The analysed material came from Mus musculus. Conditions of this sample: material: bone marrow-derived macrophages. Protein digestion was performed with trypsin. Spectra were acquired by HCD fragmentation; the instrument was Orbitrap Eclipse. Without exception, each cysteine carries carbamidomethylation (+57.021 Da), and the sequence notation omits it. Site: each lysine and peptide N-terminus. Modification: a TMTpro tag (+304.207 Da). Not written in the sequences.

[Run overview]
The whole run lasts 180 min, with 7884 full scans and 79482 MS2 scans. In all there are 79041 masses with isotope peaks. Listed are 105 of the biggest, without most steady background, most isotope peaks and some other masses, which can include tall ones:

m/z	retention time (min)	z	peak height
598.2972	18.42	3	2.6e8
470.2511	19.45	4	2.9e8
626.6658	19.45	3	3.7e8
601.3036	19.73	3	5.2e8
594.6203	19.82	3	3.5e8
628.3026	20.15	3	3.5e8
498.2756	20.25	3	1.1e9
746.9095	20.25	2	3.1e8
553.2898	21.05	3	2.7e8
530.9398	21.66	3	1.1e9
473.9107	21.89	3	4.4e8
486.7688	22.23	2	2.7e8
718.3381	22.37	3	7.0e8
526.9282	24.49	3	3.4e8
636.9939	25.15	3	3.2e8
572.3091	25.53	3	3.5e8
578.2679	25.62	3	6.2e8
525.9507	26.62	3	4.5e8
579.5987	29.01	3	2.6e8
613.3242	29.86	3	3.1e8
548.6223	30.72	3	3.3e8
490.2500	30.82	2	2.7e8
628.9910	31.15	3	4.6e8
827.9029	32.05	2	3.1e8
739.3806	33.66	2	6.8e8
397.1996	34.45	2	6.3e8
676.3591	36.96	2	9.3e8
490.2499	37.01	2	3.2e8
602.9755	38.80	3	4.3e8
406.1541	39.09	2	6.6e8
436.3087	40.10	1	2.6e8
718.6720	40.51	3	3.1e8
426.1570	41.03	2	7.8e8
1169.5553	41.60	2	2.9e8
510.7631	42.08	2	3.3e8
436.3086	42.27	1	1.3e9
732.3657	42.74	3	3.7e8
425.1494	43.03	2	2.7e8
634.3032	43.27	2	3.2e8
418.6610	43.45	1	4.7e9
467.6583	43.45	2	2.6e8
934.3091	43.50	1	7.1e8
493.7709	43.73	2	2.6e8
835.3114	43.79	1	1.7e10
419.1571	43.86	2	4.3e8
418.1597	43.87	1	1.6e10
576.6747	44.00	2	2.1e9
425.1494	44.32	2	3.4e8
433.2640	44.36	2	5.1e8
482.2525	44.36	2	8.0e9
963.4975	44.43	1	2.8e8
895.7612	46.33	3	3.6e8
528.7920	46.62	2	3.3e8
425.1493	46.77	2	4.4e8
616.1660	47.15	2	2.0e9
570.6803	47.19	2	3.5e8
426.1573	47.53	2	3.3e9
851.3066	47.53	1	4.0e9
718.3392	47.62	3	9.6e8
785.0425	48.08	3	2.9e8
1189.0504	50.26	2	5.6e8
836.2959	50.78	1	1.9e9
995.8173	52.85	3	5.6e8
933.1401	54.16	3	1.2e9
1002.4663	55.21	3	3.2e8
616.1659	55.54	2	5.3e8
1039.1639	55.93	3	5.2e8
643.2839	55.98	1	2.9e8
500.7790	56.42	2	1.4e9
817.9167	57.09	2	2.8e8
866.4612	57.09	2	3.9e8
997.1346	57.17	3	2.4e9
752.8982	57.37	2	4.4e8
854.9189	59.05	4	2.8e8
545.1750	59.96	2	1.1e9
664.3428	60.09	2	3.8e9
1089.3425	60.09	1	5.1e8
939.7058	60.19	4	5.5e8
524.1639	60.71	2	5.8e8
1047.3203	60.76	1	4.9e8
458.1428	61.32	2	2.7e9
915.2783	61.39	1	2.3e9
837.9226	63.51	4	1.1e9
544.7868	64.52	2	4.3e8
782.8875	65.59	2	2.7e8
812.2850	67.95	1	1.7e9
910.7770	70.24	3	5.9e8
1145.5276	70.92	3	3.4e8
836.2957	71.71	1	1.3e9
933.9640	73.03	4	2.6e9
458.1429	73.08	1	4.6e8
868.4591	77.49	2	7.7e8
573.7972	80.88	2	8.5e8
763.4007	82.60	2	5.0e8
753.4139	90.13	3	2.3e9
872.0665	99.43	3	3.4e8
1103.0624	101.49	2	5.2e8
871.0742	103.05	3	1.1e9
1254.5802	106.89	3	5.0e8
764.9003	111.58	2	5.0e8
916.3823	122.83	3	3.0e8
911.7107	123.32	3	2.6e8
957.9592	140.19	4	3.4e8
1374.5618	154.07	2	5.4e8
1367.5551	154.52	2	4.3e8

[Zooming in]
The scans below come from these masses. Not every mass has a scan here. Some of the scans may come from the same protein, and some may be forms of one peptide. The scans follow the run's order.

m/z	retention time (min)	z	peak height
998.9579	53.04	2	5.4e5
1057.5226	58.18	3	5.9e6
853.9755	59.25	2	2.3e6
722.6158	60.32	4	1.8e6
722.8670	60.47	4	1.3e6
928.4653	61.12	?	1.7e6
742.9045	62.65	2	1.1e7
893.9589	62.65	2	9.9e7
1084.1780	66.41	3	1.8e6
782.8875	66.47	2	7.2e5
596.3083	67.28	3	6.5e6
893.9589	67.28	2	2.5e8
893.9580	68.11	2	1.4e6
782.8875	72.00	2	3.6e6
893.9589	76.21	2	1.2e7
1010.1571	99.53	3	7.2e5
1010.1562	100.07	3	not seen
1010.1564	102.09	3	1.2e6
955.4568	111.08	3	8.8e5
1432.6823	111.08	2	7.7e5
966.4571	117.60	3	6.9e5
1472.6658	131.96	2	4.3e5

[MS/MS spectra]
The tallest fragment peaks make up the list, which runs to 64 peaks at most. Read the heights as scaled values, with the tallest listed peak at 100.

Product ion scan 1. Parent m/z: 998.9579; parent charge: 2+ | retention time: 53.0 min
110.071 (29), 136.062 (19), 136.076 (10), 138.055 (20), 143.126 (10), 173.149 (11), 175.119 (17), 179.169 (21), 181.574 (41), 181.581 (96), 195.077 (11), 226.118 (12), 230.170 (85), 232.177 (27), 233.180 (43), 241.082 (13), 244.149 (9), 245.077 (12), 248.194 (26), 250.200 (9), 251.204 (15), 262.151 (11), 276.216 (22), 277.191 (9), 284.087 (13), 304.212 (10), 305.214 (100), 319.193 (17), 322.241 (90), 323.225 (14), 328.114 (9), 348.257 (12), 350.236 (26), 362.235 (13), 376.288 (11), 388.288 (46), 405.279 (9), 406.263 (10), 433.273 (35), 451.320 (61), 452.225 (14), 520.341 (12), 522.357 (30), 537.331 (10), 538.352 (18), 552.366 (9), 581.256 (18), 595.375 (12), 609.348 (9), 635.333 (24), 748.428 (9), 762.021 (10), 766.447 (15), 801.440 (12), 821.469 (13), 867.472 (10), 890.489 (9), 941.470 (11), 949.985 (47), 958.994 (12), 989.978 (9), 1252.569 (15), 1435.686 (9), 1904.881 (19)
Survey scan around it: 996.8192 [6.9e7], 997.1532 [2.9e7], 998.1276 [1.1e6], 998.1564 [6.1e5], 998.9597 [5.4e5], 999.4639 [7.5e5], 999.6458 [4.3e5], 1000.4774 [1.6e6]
Best candidate: none found

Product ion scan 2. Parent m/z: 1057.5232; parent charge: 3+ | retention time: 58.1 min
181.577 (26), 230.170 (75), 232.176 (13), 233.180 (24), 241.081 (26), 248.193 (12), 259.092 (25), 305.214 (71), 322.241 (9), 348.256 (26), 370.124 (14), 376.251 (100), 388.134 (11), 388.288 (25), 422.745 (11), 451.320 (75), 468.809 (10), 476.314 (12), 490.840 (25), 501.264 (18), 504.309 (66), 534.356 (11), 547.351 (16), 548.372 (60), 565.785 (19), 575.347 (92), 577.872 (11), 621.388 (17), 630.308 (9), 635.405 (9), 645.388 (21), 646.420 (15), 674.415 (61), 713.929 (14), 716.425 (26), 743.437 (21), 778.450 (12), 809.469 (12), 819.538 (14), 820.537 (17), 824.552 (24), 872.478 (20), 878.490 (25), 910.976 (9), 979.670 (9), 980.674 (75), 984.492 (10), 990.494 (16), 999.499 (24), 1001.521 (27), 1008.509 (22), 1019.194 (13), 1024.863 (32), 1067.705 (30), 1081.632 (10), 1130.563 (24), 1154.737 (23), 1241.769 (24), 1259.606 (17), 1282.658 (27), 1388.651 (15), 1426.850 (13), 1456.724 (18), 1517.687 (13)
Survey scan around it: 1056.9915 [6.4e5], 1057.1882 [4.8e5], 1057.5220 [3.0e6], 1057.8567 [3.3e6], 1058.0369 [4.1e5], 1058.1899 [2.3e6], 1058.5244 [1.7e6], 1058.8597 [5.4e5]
Best candidate: AQAVS(ph)EEEEEEEGQSSSPKK
Certainty: very high, 99%
Protein: ATP-dependent RNA helicase DDX24 (Ddx24, Q9ESV0)
Assignments:
241.081	internal-EE-H2O
259.092	internal-EE
305.214	tag ion
348.256	a1
370.124	internal-EEE-H2O
376.251	b1
388.134	internal-EEE
451.320	y1
476.314	a2
490.840	y3(2+)
504.309	b2
534.356	y4(2+)
547.351	a3
575.347	b3
577.872	y5(2+)
621.388	y6(2+)
646.420	a4
674.415	b4
713.929	y8(2+)
743.437	b5-H3PO4
778.450	y9(2+)
872.478	b6-H3PO4
980.674	y3
1001.521	b7-H3PO4
1024.863	parent-H3PO4(3+)
1067.705	y4
1130.563	b8-H3PO4
1154.737	y5
1241.769	y6
1259.606	b9-H3PO4
1388.651	b10-H3PO4
1426.850	y8
1517.687	b11-H3PO4

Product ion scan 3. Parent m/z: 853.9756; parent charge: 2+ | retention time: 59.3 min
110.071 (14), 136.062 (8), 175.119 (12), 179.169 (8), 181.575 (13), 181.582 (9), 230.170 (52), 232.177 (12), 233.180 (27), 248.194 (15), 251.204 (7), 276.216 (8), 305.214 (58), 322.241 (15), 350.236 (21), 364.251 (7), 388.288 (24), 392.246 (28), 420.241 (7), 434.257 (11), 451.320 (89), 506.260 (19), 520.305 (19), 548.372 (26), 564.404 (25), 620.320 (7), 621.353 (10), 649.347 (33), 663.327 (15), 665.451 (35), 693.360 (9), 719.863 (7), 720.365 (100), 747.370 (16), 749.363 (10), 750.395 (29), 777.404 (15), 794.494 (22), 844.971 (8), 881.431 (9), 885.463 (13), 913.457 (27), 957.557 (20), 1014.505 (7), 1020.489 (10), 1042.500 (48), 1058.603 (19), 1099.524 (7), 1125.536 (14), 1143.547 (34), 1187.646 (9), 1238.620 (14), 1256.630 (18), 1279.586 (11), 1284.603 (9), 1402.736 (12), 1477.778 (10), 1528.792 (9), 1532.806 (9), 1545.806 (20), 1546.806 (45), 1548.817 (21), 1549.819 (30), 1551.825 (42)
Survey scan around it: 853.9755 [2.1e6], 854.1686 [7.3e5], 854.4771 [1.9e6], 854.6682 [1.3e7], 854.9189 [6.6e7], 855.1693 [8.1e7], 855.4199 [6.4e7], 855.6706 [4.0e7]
Best candidate: SQETYETLK
Certainty: very high, 99%
Protein: High affinity immunoglobulin epsilon receptor subunit gamma (Fcer1g, P20491)
Assignments:
305.214	tag ion
364.251	a1
392.246	b1
451.320	y1
520.305	b2
564.404	y2
621.353	a3
649.347	b3
665.451	y3
750.395	b4
794.494	y4
844.971	parent-H2O(2+)
885.463	a5
913.457	b5
957.557	y5
1014.505	a6
1042.500	b6
1058.603	y6
1125.536	b7-H2O
1143.547	b7
1187.646	y7
1238.620	b8-H2O
1256.630	b8

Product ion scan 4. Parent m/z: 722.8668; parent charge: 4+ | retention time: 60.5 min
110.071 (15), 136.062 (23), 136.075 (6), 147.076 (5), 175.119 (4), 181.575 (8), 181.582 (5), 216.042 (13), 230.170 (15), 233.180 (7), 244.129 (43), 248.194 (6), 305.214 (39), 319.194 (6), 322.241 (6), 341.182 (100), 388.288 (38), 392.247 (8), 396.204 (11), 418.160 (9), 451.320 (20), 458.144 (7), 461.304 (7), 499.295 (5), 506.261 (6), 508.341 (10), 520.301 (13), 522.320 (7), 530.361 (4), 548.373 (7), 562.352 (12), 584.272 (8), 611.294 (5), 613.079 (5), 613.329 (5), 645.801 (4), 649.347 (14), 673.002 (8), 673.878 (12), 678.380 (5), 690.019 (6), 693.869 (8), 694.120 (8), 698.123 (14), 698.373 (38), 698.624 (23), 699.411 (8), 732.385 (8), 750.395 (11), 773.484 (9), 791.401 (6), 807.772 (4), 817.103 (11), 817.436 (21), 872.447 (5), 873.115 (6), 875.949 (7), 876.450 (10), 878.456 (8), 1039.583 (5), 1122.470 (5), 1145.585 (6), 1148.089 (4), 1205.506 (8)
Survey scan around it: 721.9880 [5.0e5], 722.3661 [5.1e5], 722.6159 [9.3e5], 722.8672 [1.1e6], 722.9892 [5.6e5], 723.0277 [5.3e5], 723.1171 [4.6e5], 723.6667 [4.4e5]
Best candidate: SQETY(ph)ET(ph)LKHEKPPQ as its M+1 isotope
Certainty: high, 95%
Protein: High affinity immunoglobulin epsilon receptor subunit gamma (Fcer1g, P20491)
Assignments:
110.071	imm H
136.075	imm Y
147.076	y1
216.042	imm Y(ph)
244.129	y2
305.214	tag ion
341.182	y3
392.247	b1
520.301	b2
649.347	b3
698.123	parent-H3PO4(4+)
698.373	parent-H3PO4(4+)+i
698.624	parent-H3PO4(4+)+2i
699.411	internal-KHE
732.385	b4-H2O
750.395	b4
773.484	y4
875.949	b9-H3PO4(2+)
876.450	b9-H3PO4(2+)+i
1039.583	y6
1122.470	b6
1205.506	b7-H3PO4

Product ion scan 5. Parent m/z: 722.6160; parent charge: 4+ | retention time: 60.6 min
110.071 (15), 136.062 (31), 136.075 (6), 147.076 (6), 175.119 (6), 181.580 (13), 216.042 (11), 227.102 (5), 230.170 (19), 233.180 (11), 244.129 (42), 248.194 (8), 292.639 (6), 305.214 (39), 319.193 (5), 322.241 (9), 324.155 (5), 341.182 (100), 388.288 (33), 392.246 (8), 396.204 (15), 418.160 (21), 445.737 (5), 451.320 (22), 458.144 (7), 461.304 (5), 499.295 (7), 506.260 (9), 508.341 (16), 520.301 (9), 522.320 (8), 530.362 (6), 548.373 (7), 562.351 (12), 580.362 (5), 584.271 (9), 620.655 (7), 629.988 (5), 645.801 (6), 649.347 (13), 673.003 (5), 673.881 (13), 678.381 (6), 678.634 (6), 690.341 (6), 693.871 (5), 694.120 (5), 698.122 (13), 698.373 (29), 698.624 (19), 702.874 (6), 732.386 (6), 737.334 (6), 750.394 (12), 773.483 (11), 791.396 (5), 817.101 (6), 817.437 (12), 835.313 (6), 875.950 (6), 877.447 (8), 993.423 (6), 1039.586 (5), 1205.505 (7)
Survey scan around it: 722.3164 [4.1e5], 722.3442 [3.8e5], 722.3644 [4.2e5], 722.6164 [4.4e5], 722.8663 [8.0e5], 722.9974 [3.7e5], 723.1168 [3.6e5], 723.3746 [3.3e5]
Compared with scan 3, this peptide measures about 1180.50 Da heavier. Recurring here: scan 3's b1, b2, b3 and b4.
Best candidate: SQETY(ph)ET(ph)LKHEKPPQ
Certainty: very high, 98%
Protein: High affinity immunoglobulin epsilon receptor subunit gamma (Fcer1g, P20491)
Assignments:
110.071	imm H
136.075	imm Y
147.076	y1
216.042	imm Y(ph)
227.102	y2-NH3
244.129	y2
305.214	tag ion
324.155	y3-NH3
341.182	y3
392.246	b1
520.301	b2
649.347	b3
698.122	parent-H3PO4(4+)
698.373	parent-H3PO4(4+)+i
698.624	parent-H3PO4(4+)+2i
732.386	b4-H2O
750.394	b4
773.483	y4
875.950	b9-H3PO4(2+)
993.423	b5
1039.586	y6
1205.505	b7-H3PO4

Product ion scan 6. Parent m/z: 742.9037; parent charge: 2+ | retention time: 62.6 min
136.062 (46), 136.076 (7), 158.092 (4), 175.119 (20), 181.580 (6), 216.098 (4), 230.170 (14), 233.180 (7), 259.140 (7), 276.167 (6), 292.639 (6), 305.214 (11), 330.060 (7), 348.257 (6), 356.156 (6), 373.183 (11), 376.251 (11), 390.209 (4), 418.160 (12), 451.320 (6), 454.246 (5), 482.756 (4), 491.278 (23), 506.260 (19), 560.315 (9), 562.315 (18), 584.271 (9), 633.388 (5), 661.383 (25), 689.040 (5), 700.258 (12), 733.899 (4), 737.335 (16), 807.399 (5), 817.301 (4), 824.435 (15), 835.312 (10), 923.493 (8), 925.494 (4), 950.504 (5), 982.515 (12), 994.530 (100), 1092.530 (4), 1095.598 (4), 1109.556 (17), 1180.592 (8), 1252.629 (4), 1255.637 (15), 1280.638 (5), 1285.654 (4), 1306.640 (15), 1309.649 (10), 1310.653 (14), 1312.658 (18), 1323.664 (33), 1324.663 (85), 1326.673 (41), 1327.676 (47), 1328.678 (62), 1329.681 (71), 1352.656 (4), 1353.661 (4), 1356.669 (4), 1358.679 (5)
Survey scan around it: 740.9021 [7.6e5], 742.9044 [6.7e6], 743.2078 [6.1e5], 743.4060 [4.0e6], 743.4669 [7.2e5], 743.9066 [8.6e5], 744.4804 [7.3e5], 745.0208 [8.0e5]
Best candidate: ADAVYTGLNTR
Certainty: very high, 99%
Protein: High affinity immunoglobulin epsilon receptor subunit gamma (Fcer1g, P20491)
Assignments:
136.076	imm Y
158.092	y1-NH3
175.119	y1
259.140	y2-NH3
276.167	y2
305.214	tag ion
348.257	a1
373.183	y3-NH3
376.251	b1
390.209	y3
491.278	b2
560.315	y5
562.315	b3
633.388	a4
661.383	b4
733.899	parent-H2O(2+)
807.399	y7-NH3
923.493	y8
925.494	b6
982.515	b7
994.530	y9
1092.530	y10-NH3
1095.598	b8
1109.556	y10

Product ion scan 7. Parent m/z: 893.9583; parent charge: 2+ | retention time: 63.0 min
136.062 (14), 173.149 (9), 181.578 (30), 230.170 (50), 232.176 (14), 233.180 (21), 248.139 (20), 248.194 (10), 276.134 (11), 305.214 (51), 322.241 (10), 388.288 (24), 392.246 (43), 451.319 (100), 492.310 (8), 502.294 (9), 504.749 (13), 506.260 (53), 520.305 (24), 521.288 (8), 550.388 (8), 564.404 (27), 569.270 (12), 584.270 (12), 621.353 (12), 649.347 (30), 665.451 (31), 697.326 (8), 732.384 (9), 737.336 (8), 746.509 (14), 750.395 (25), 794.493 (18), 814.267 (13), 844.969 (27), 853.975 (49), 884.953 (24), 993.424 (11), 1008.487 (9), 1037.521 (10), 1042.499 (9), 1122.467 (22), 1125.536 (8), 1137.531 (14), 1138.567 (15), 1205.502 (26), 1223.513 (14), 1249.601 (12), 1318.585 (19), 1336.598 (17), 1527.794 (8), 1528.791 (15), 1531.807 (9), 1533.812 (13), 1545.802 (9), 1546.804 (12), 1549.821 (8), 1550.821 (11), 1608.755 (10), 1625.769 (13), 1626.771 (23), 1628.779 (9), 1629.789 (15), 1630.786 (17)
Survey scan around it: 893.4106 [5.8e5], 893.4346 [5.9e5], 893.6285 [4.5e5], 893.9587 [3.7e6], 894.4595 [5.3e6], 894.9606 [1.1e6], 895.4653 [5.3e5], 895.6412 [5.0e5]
Compared with scan 3, this peptide measures about 79.97 Da heavier. Recurring here: that scan's b1, b2, b3, b4, y1, y2, y3 and y4. Moved by the same mass: that scan's b5 to 993.424, b6 to 1122.467, b7 to 1223.513, b8 to 1336.598, y5 to 1037.521.
Best candidate: SQETY(ph)ETLK
Certainty: very high, 99%
Protein: High affinity immunoglobulin epsilon receptor subunit gamma (Fcer1g, P20491)
Assignments:
305.214	tag ion
392.246	b1
451.319	y1
492.310	a2
502.294	b2-H2O
520.305	b2
564.404	y2
621.353	a3
649.347	b3
665.451	y3
732.384	b4-H2O
750.395	b4
794.493	y4
844.969	parent-H3PO4(2+)
884.953	parent-H2O(2+)
993.424	b5
1037.521	y5
1122.467	b6
1138.567	y6
1205.502	b7-H2O
1223.513	b7
1249.601	y7-H2O
1318.585	b8-H2O
1336.598	b8

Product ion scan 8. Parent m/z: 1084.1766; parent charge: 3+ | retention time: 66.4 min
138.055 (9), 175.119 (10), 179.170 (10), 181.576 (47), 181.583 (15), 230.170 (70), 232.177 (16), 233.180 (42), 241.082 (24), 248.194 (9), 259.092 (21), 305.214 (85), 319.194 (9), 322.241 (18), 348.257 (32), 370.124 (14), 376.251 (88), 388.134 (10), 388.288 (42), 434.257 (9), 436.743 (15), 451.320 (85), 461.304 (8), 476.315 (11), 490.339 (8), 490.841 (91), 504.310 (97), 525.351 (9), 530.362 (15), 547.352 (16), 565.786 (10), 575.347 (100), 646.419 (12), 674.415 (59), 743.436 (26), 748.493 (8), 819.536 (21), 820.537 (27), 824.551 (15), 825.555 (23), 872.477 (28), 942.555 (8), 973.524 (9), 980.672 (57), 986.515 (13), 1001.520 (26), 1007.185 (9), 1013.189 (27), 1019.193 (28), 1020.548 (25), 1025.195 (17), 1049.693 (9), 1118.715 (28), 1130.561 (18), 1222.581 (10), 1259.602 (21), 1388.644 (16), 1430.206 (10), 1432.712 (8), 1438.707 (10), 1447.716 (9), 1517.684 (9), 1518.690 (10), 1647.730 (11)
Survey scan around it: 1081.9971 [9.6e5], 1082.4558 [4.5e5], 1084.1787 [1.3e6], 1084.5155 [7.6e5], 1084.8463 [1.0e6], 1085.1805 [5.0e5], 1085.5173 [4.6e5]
Relative to scan 2, the neutral mass is about 79.96 Da heavier. The peaks in common include scan 2's b1, b2, b3, b4, y1, y3 and y3(2+).
Best candidate: AQAVS(ph)EEEEEEEGQSSS(ph)PKK
Certainty: very high, 98%
Protein: ATP-dependent RNA helicase DDX24 (Ddx24, Q9ESV0)
Assignments:
241.082	internal-EE-H2O
259.092	internal-EE
305.214	tag ion
348.257	a1
370.124	internal-EEE-H2O
376.251	b1
388.134	internal-EEE
451.320	y1
476.315	a2
490.841	y3(2+)
504.310	b2
525.351	y4-H3PO4(2+)
530.362	internal-PK
547.352	a3
575.347	b3
646.419	a4
674.415	b4
743.436	b5-H3PO4
872.477	b6-H3PO4
980.672	y3
1001.520	b7-H3PO4
1049.693	y4-H3PO4
1130.561	b8-H3PO4
1259.602	b9-H3PO4
1388.644	b10-H3PO4
1517.684	b11-H3PO4
1518.690	b11-H3PO4+i

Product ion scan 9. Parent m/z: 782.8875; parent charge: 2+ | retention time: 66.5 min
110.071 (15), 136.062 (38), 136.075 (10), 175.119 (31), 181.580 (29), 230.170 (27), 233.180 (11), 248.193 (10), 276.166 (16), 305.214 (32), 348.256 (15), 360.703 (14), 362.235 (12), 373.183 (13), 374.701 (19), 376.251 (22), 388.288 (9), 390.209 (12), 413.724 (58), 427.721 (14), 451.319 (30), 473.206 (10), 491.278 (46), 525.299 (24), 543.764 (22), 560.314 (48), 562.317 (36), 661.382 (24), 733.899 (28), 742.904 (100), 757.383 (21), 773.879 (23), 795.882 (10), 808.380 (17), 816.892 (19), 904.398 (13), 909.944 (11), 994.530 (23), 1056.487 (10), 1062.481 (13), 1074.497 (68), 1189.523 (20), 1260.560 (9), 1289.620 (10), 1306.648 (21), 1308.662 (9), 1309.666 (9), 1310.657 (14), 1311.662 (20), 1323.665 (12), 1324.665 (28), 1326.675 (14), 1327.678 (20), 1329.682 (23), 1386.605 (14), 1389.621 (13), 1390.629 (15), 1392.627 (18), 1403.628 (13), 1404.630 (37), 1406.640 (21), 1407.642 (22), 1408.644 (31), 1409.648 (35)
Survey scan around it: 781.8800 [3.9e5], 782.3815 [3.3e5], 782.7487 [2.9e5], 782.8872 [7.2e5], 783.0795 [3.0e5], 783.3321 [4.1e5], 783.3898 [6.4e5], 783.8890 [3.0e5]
Compared with scan 6, this peptide measures about 79.97 Da heavier. The peaks in common include scan 6's b1, b2, b3, b4, y1, y2, y3 and y5. Shifted by that mass: that scan's b7 to 1062.481, y9 to 1074.497, y10 to 1189.523.
Best candidate: ADAVY(ph)TGLNTR
Certainty: very high, 99%
Protein: High affinity immunoglobulin epsilon receptor subunit gamma (Fcer1g, P20491)
Assignments:
136.075	imm Y
175.119	y1
276.166	y2
305.214	tag ion
348.256	a1
373.183	y3-NH3
376.251	b1
390.209	y3
491.278	b2
560.314	y5
562.317	b3
661.382	b4
733.899	parent-H3PO4(2+)
773.879	parent-H2O(2+)
1056.487	y9-H2O
1062.481	b7
1074.497	y9
1189.523	y10

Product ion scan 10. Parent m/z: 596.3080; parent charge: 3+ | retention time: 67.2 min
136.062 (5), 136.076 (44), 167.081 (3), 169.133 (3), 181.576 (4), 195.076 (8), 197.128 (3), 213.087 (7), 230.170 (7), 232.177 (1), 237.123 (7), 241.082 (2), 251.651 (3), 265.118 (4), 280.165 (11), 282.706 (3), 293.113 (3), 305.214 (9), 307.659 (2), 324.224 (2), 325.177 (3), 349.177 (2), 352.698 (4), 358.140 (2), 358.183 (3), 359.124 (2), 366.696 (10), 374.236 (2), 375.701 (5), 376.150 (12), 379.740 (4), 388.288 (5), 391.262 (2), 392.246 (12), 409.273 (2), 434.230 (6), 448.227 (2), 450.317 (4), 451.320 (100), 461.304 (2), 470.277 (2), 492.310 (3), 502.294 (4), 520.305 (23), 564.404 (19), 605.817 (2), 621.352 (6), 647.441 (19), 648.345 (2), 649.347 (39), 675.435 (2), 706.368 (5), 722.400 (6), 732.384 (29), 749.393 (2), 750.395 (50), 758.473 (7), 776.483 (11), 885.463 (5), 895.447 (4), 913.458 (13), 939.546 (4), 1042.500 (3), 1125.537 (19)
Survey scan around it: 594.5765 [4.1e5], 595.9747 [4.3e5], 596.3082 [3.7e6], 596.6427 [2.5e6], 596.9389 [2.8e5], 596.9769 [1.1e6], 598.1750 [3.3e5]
Same neutral mass as scan 7, at another charge, but 4 min later. A modification may sit on another residue here, which would move the fragments between the two sites. Shared peaks include scan 7's b1, b2, b3, b4, y1 and y2.
Best candidate: SQETYET(ph)LK
Certainty: very high, 99%
Protein: High affinity immunoglobulin epsilon receptor subunit gamma (Fcer1g, P20491)
Assignments:
136.076	imm Y
237.123	internal-TY-CO
265.118	internal-TY
282.706	y2(2+)
293.113	internal-YE
305.214	tag ion
324.224	y3-H3PO4(2+)
392.246	b1
451.320	y1
470.277	y5-H3PO4(2+)
492.310	a2
502.294	b2-H2O
520.305	b2
564.404	y2
621.352	a3
647.441	y3-H3PO4
649.347	b3
722.400	a4
732.384	b4-H2O
750.395	b4
776.483	y4-H3PO4
885.463	a5
895.447	b5-H2O
913.458	b5
939.546	y5-H3PO4
1042.500	b6
1125.537	b7-H3PO4

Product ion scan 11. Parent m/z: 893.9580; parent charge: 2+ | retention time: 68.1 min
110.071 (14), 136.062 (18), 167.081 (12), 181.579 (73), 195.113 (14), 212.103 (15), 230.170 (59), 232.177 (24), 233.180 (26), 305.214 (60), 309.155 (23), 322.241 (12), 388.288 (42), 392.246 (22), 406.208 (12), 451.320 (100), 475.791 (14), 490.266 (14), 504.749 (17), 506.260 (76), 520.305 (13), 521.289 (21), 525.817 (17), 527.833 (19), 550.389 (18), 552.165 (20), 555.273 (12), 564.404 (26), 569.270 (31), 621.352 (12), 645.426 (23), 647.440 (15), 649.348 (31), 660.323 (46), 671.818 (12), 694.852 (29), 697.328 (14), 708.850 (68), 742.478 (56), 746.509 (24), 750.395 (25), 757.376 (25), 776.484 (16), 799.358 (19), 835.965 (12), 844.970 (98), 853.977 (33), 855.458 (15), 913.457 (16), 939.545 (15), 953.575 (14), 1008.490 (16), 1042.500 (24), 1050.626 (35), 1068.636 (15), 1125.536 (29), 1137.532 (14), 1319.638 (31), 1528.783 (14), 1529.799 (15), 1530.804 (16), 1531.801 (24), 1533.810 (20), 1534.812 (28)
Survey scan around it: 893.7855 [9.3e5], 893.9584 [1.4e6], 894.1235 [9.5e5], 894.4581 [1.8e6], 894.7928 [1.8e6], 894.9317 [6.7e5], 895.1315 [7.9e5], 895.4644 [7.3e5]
The same precursor as scan 7, but 5 min later. A modification may sit on another residue here, which would move the fragments between the two sites. Recurring here: scan 7's b1, b2, b3, b4, y1 and y2.
Best candidate: SQETYET(ph)LK
Certainty: very high, 99%
Protein: High affinity immunoglobulin epsilon receptor subunit gamma (Fcer1g, P20491)
Assignments:
305.214	tag ion
392.246	b1
451.320	y1
520.305	b2
564.404	y2
621.352	a3
647.440	y3-H3PO4
649.348	b3
750.395	b4
776.484	y4-H3PO4
844.970	parent-H3PO4(2+)
913.457	b5
939.545	y5-H3PO4
1042.500	b6
1125.536	b7-H3PO4

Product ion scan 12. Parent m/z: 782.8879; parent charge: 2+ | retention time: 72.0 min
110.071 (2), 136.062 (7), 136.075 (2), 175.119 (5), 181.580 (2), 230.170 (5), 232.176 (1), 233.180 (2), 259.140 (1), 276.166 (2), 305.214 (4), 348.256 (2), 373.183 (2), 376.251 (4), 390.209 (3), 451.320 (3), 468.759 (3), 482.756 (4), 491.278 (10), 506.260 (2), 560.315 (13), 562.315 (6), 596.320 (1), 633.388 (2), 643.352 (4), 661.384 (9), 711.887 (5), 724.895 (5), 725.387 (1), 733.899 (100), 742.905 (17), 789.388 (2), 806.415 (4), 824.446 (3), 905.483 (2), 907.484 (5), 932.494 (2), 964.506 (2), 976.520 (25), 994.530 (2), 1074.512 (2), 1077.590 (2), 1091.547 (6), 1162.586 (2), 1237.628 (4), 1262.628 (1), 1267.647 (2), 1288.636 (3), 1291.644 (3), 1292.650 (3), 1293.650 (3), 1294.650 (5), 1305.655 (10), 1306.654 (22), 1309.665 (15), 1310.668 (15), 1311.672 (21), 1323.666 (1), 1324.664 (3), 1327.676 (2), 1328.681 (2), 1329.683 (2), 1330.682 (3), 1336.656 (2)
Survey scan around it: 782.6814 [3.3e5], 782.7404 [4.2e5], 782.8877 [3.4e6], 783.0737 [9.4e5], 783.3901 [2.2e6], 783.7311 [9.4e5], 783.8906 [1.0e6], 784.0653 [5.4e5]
Same precursor as scan 9, but 6 min later. A modification may sit on another residue here, which would move the fragments between the two sites. Shared peaks include that scan's b1, b2, b3, b4, y1, y2, y3 and y5.
Best candidate: ADAVYT(ph)GLNTR
Certainty: very high, 99%
Protein: High affinity immunoglobulin epsilon receptor subunit gamma (Fcer1g, P20491)
Assignments:
136.075	imm Y
175.119	y1
259.140	y2-NH3
276.166	y2
305.214	tag ion
348.256	a1
373.183	y3-NH3
376.251	b1
390.209	y3
491.278	b2
560.315	y5
562.315	b3
633.388	a4
643.352	y6-H3PO4
661.384	b4
733.899	parent-H3PO4(2+)
806.415	y7-H3PO4
824.446	b5
905.483	y8-H3PO4
907.484	b6-H3PO4
964.506	b7-H3PO4
976.520	y9-H3PO4
1077.590	b8-H3PO4
1091.547	y10-H3PO4

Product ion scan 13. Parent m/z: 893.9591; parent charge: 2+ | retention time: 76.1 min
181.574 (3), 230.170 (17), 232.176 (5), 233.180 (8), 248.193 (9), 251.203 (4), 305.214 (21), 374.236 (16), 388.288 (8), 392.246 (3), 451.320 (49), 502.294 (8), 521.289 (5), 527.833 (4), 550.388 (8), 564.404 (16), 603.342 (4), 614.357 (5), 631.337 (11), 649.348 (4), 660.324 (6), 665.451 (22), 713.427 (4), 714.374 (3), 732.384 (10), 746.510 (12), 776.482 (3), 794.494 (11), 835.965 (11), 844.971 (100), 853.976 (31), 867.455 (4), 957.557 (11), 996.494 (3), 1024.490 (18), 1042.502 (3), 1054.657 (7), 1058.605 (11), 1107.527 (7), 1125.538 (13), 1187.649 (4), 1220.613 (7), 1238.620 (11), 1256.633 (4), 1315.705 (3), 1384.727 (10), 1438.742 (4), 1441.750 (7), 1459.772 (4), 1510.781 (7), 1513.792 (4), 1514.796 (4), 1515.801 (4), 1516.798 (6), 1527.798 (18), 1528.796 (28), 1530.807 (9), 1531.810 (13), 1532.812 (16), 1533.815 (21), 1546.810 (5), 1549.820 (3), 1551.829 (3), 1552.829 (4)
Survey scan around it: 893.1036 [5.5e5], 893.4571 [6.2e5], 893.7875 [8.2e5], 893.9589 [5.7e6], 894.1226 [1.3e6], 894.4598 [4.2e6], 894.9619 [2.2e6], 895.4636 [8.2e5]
Same precursor as scan 7, but 13 min later. A modification may sit on another residue here, which would move the fragments between the two sites. Recurring here: scan 7's y1, y2, y3 and y4.
Best candidate: S(ph)QETYETLK
Certainty: very high, 99%
Protein: High affinity immunoglobulin epsilon receptor subunit gamma (Fcer1g, P20491)
Assignments:
305.214	tag ion
451.320	y1
502.294	b2-H3PO4
521.289	y6-NH3(2+)
564.404	y2
631.337	b3-H3PO4
649.348	y8-H2O(2+)
665.451	y3
732.384	b4-H3PO4
776.482	y4-H2O
794.494	y4
844.971	parent-H3PO4(2+)
957.557	y5
1024.490	b6-H3PO4
1058.605	y6
1125.538	b7-H3PO4
1187.649	y7
1238.620	b8-H3PO4
1315.705	y8

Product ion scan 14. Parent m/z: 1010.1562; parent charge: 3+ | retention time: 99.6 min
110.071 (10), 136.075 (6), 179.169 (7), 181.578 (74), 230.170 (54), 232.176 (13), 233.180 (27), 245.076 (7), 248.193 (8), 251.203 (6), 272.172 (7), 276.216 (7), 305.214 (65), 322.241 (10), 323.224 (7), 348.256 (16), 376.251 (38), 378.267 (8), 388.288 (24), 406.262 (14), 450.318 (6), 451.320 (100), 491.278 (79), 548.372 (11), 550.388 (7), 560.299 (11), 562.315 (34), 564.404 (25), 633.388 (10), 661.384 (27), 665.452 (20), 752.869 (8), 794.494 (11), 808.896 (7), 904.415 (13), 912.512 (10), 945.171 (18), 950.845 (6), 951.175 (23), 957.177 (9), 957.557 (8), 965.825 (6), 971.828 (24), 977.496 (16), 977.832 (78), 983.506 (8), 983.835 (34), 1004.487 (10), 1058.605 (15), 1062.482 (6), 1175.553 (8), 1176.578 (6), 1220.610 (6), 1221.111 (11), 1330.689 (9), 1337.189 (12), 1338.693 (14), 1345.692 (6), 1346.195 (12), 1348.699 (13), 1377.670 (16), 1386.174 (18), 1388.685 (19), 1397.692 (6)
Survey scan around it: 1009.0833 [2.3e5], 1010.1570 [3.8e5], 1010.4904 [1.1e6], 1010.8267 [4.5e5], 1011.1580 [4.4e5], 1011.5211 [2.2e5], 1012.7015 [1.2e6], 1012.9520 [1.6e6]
Against scan 13, this peptide measures about 1241.54 Da heavier. Recurring here: scan 13's y1, y2, y3, y4, y5 and y6.
Best candidate: ADAVY(ph)TGLNTRS(ph)QETYETLK
Certainty: moderate, 65%
Could also be: ADAVY(ph)TGLNT(ph)RSQETYETLK (very low, 30%)
Protein: High affinity immunoglobulin epsilon receptor subunit gamma (Fcer1g, P20491)
Assignments under the best match:
136.075	imm Y
305.214	tag ion
348.256	a1
376.251	b1
451.320	y1
491.278	b2
562.315	b3
564.404	y2
633.388	a4
661.384	b4
665.452	y3
794.494	y4
904.415	b5
957.557	y5
977.496	parent-H3PO4(3+)
1004.487	parent-NH3(3+)
1058.605	y6
1062.482	b7
1220.610	y18-H3PO4(2+)
1221.111	y18-H3PO4(2+)+i

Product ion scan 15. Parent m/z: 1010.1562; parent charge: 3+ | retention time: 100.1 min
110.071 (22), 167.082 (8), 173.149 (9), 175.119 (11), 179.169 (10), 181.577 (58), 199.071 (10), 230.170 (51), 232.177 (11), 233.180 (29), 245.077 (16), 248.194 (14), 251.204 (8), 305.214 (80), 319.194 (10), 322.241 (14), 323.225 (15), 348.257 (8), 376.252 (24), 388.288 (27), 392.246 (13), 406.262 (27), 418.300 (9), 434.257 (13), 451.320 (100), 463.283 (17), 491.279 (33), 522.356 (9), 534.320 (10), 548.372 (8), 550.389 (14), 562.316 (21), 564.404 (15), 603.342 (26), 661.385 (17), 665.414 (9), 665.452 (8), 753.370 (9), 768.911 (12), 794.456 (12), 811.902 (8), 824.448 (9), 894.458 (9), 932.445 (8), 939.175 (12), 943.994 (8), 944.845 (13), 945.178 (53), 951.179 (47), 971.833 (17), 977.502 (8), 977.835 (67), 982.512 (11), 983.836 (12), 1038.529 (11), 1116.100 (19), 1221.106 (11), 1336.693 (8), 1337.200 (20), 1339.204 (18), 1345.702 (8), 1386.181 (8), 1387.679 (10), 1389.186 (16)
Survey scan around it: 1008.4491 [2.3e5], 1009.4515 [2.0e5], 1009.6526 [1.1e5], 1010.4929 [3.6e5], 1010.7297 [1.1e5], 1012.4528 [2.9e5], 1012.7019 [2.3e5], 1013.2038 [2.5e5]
Best candidate: ADAVYTGLNTRSQET(ph)Y(ph)ETLK
Certainty: very low, 25%
Could also be: ADAVYTGLNTRS(ph)QETY(ph)ETLK (very low, 15%); ADAVYTGLNTRS(ph)QET(ph)YETLK (very low, 15%); ADAVYTGLNT(ph)RSQETY(ph)ETLK (very low, 5%)
Protein: High affinity immunoglobulin epsilon receptor subunit gamma (Fcer1g, P20491), if the peptide is right
Assignments under the best match:
305.214	tag ion
348.257	a1
376.252	b1
451.320	y1
463.283	a2
491.279	b2
534.320	a3
562.316	b3
564.404	y2
661.385	b4
665.452	y3
824.448	b5
977.502	parent-H3PO4(3+)
982.512	b7

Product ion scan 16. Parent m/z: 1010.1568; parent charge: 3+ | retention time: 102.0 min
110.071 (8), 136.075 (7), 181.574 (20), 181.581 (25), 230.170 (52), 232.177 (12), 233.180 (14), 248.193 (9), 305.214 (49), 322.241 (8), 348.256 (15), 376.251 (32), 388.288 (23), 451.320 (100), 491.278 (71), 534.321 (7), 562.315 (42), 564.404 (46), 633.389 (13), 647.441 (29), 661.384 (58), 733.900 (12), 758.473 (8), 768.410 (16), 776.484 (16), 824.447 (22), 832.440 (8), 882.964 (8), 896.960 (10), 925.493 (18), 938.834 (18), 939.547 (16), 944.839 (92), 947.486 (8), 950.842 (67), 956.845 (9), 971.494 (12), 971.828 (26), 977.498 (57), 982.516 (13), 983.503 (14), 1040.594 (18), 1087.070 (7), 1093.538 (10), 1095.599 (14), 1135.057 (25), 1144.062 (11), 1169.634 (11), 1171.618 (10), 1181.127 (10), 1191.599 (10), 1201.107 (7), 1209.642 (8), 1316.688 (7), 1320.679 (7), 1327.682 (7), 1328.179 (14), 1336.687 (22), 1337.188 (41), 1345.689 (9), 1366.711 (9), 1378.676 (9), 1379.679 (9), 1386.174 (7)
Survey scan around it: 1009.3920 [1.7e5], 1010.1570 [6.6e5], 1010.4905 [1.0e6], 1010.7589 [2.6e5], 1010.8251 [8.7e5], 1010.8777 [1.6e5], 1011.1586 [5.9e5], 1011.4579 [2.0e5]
Compared with scan 12, this peptide measures about 1463.69 Da heavier. Recurring here: that scan's b1, b2, b3, b4 and b5.
Best candidate: ADAVYTGLNTRS(ph)QETYET(ph)LK
Certainty: high, 95%
Protein: High affinity immunoglobulin epsilon receptor subunit gamma (Fcer1g, P20491)
Assignments:
136.075	imm Y
305.214	tag ion
348.256	a1
376.251	b1
451.320	y1
491.278	b2
534.321	a3
562.315	b3
564.404	y2
633.389	a4
647.441	y3-H3PO4
661.384	b4
733.900	b11(2+)
768.410	b12-H3PO4(2+)
776.484	y4-H3PO4
824.447	b5
832.440	b13-H3PO4(2+)
896.960	b14-H3PO4(2+)
925.493	b6
939.547	y5-H3PO4
947.486	b15-H3PO4(2+)
977.498	parent-H3PO4(3+)
982.516	b7
1040.594	y6-H3PO4
1093.538	b17-H3PO4(2+)
1095.599	b8
1169.634	y7-H3PO4
1209.642	b9

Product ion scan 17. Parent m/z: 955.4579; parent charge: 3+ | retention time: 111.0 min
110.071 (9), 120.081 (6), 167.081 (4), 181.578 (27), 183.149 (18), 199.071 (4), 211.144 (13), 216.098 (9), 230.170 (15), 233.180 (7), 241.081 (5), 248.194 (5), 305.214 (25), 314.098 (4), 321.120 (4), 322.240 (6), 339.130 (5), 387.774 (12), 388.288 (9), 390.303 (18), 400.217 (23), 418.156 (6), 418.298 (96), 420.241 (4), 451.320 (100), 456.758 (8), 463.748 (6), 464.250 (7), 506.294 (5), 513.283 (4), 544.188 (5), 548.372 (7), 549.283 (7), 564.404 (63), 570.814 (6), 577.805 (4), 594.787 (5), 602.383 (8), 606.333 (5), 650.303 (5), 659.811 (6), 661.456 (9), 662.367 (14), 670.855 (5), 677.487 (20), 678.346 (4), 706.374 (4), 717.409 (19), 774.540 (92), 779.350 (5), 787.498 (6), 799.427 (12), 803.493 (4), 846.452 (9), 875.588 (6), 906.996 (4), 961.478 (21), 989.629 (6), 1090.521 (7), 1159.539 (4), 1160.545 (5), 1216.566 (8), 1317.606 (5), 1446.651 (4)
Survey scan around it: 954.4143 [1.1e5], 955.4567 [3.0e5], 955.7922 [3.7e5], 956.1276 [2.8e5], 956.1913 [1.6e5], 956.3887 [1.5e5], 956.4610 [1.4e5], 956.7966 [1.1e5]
Best candidate: LPSDEDES(ph)GTEESDNTPLLK
Certainty: moderate, 65%
Could also be: LPSDEDESGTEES(ph)DNTPLLK (very low, 20%); LPSDEDESGT(ph)EESDNTPLLK (very low, 10%)
Protein: Kinase D-interacting substrate of 220 kDa (Kidins220, E9Q9B7)
Assignments under the best match:
183.149	internal-PL-CO
211.144	internal-PL
216.098	internal-NT
305.214	tag ion
387.774	y4(2+)
390.303	a1
418.156	internal-SDNT
418.298	b1
451.320	y1
544.188	internal-PSDED
564.404	y2
602.383	b3
677.487	y3
717.409	b4
774.540	y4
846.452	b5
875.588	y5
961.478	b6
989.629	y6
1090.521	b7
1159.539	b8-H3PO4
1160.545	b8-H3PO4+i
1216.566	b9-H3PO4
1317.606	b10-H3PO4
1446.651	b11-H3PO4

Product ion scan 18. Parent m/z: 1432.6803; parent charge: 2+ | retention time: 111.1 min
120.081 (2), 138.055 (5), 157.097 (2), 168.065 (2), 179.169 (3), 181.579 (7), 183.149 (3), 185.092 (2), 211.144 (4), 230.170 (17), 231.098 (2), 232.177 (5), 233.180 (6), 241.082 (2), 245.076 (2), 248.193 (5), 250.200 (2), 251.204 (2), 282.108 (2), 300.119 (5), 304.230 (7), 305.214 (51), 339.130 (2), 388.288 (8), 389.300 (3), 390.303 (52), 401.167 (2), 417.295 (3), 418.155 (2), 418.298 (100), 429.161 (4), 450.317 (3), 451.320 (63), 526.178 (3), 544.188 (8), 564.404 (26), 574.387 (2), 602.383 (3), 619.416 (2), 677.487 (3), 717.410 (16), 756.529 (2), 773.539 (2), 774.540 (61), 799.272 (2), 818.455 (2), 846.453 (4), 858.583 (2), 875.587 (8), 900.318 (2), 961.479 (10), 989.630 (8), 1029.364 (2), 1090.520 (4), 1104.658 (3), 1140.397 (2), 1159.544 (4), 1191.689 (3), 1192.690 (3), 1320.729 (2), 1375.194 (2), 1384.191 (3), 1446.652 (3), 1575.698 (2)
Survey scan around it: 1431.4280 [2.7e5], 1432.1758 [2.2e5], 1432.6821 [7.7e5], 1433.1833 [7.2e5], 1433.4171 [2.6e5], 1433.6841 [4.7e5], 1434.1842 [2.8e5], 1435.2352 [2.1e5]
Best candidate: LPSDEDES(ph)GTEESDNTPLLK
Certainty: moderate, 70%
Could also be: LPSDEDESGT(ph)EESDNTPLLK (very low, 25%)
Protein: Kinase D-interacting substrate of 220 kDa (Kidins220, E9Q9B7)
Assignments under the best match:
157.097	internal-PS-CO
183.149	internal-PL-CO
185.092	internal-PS
211.144	internal-PL
231.098	internal-TE
245.076	internal-DE
282.108	internal-PSD-H2O
300.119	internal-PSD
305.214	tag ion
390.303	a1
418.155	internal-SDNT
418.298	b1
429.161	internal-PSDE
451.320	y1
544.188	internal-PSDED
564.404	y2
574.387	a3
602.383	b3
677.487	y3
717.410	b4
756.529	y4-H2O
774.540	y4
818.455	a5
846.453	b5
875.587	y5
961.479	b6
989.630	y6
1090.520	b7
1104.658	y7
1159.544	b8-H3PO4
1191.689	y8
1192.690	y8+i
1320.729	y9
1446.652	b11-H3PO4
1575.698	b12-H3PO4

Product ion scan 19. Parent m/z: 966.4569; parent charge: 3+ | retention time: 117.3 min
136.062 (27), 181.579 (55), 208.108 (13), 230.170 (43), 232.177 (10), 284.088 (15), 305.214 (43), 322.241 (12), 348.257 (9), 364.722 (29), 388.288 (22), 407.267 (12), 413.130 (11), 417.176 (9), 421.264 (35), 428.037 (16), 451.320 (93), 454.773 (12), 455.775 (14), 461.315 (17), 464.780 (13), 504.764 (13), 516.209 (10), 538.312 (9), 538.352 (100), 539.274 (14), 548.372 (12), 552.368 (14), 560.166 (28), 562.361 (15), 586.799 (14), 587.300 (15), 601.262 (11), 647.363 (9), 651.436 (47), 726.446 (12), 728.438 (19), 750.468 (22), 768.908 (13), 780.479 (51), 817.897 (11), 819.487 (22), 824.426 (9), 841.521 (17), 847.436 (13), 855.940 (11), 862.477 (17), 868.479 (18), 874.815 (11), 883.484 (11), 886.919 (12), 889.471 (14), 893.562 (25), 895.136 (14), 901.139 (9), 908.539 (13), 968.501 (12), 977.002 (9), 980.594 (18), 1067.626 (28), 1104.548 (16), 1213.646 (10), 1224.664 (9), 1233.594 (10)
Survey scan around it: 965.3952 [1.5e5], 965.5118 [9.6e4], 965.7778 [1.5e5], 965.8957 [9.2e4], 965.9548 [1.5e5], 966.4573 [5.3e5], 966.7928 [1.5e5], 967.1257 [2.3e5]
Best candidate: RTPS(ph)LS(ph)SLNS(ph)QDSSIEISK
Certainty: very low, 35%
Could also be: RTPS(ph)LS(ph)S(ph)LNSQDSSIEISK (very low, 35%); RTPS(ph)LSS(ph)LNS(ph)QDSSIEISK (very low, 15%)
Protein: Kinase D-interacting substrate of 220 kDa (Kidins220, E9Q9B7)
Assignments under the best match:
305.214	tag ion
364.722	b4-H3PO4(2+)
421.264	b5-H3PO4(2+)
451.320	y1
461.315	b1
504.764	b6-H3PO4(2+)
538.352	y2
562.361	b2
651.436	y3
728.438	b4-H3PO4
780.479	y4
841.521	b5-H3PO4
893.562	y5
980.594	y6
1067.626	y7

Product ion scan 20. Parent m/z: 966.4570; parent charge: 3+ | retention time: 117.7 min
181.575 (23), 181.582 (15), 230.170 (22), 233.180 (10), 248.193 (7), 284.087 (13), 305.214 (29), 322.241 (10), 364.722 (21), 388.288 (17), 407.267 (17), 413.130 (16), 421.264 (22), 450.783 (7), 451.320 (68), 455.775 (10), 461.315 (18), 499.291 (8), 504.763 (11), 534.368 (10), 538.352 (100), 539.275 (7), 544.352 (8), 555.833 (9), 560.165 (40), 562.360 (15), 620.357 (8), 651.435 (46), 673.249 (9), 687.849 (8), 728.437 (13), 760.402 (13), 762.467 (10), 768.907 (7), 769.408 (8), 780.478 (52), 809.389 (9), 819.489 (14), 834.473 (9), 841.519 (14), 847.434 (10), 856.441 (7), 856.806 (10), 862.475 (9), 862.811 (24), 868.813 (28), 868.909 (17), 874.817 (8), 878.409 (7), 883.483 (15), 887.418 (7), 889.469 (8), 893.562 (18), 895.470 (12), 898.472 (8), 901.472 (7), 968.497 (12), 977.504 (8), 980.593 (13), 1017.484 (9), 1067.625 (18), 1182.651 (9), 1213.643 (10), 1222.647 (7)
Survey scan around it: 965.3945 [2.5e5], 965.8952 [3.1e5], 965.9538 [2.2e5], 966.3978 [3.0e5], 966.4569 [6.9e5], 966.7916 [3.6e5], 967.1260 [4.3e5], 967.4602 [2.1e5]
Best candidate: RTPS(ph)LS(ph)S(ph)LNSQDSSIEISK
Certainty: low, 45%
Could also be: RTPS(ph)LS(ph)SLNS(ph)QDSSIEISK (very low, 35%)
Protein: Kinase D-interacting substrate of 220 kDa (Kidins220, E9Q9B7), if the peptide is right
Assignments under the best match:
305.214	tag ion
364.722	b4-H3PO4(2+)
421.264	b5-H3PO4(2+)
451.320	y1
461.315	b1
504.763	b6-H3PO4(2+)
534.368	a2
538.352	y2
544.352	b2-H2O
562.360	b2
651.435	y3
728.437	b4-H3PO4
762.467	y4-H2O
780.478	y4
809.389	b4-NH3
841.519	b5-H3PO4
893.562	y5
980.593	y6
1067.625	y7
1182.651	y8

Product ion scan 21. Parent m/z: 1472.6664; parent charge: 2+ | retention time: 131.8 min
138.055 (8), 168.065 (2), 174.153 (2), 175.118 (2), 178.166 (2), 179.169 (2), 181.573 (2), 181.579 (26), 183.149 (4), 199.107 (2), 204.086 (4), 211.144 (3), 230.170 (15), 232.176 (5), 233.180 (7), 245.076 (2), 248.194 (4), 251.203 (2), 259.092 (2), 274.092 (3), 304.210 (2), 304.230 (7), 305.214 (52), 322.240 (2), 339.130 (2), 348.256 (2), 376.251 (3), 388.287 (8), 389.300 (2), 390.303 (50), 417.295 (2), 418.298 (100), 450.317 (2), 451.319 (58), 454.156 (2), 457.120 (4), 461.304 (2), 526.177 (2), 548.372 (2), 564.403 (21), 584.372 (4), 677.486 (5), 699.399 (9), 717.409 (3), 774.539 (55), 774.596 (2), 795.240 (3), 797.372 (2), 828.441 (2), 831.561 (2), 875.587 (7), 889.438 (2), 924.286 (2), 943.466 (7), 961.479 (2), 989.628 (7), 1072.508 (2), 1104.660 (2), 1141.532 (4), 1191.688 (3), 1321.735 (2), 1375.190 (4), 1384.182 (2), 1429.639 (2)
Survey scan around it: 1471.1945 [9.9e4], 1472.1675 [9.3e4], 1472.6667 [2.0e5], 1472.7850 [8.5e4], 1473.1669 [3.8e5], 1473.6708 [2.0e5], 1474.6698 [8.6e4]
Best candidate: LPS(ph)DEDESGT(ph)EESDNTPLLK
Certainty: low, 45%
Could also be: LPS(ph)DEDES(ph)GTEESDNTPLLK (very low, 35%); LPS(ph)DEDESGTEES(ph)DNTPLLK (very low, 10%)
Protein: Kinase D-interacting substrate of 220 kDa (Kidins220, E9Q9B7)
Assignments under the best match:
183.149	internal-PL-CO
199.107	internal-TP
211.144	internal-PL
245.076	internal-DE
259.092	internal-EE
305.214	tag ion
390.303	a1
418.298	b1
451.319	y1
564.403	y2
584.372	b3-H3PO4
677.486	y3
699.399	b4-H3PO4
774.539	y4
797.372	b4
828.441	b5-H3PO4
875.587	y5
943.466	b6-H3PO4
989.628	y6
1072.508	b7-H3PO4
1104.660	y7
1191.688	y8

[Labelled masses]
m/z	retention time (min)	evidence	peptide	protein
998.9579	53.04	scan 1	not assigned	-
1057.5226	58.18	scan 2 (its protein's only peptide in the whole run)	AQAVS(ph)EEEEEEEGQSSSPKK	Ddx24 (rests on one peptide)
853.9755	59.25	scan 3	SQETYETLK	Fcer1g
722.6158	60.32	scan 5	SQETY(ph)ET(ph)LKHEKPPQ	Fcer1g
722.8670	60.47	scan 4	SQETY(ph)ET(ph)LKHEKPPQ as its M+1 isotope	Fcer1g
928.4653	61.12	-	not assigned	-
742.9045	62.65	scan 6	ADAVYTGLNTR	Fcer1g
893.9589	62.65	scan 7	SQETY(ph)ETLK	Fcer1g
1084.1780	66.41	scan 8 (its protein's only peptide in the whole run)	AQAVS(ph)EEEEEEEGQSSS(ph)PKK	Ddx24 (rests on one peptide)
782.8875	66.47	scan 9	ADAVY(ph)TGLNTR	Fcer1g
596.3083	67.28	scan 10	SQETYET(ph)LK	Fcer1g
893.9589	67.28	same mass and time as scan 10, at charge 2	SQETYET(ph)LK	Fcer1g
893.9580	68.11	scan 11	SQETYET(ph)LK	Fcer1g
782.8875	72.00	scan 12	ADAVYT(ph)GLNTR	Fcer1g
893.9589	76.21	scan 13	S(ph)QETYETLK	Fcer1g
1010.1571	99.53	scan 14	ADAVY(ph)TGLNTRS(ph)QETYETLK (site uncertain)	Fcer1g
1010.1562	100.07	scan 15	ADAVYTGLNTRSQET(ph)Y(ph)ETLK (only a guess)	Fcer1g, if the peptide is right
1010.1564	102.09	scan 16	ADAVYTGLNTRS(ph)QETYET(ph)LK	Fcer1g
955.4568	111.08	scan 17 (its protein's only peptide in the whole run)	LPSDEDES(ph)GTEESDNTPLLK (site uncertain)	Kidins220 (rests on one peptide)
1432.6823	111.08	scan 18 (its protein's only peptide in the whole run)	LPSDEDES(ph)GTEESDNTPLLK (site uncertain)	Kidins220 (rests on one peptide)
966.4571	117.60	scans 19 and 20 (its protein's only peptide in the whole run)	RTPS(ph)LS(ph)S(ph)LNSQDSSIEISK (only a guess)	Kidins220, if the peptide is right (rests on one peptide)
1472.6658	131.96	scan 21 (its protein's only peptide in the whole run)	LPS(ph)DEDESGT(ph)EESDNTPLLK (site uncertain)	Kidins220 (rests on one peptide)

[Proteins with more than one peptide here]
- Scans 3, 4, 5, 6, 7, 9, 10, 11, 12, 13, 14 and 16: 4 peptides of High affinity immunoglobulin epsilon receptor subunit gamma (Fcer1g, P20491). These scans cover residues 61-86 of its 86 residues. Scan 15 may belong here too.
- Scans 17, 18, 19 and 21: 2 peptides of Kinase D-interacting substrate of 220 kDa (Kidins220, E9Q9B7). These scans cover residues 1379-1397 and 1542-1561 of its 1793 residues. Scan 20 may belong here too.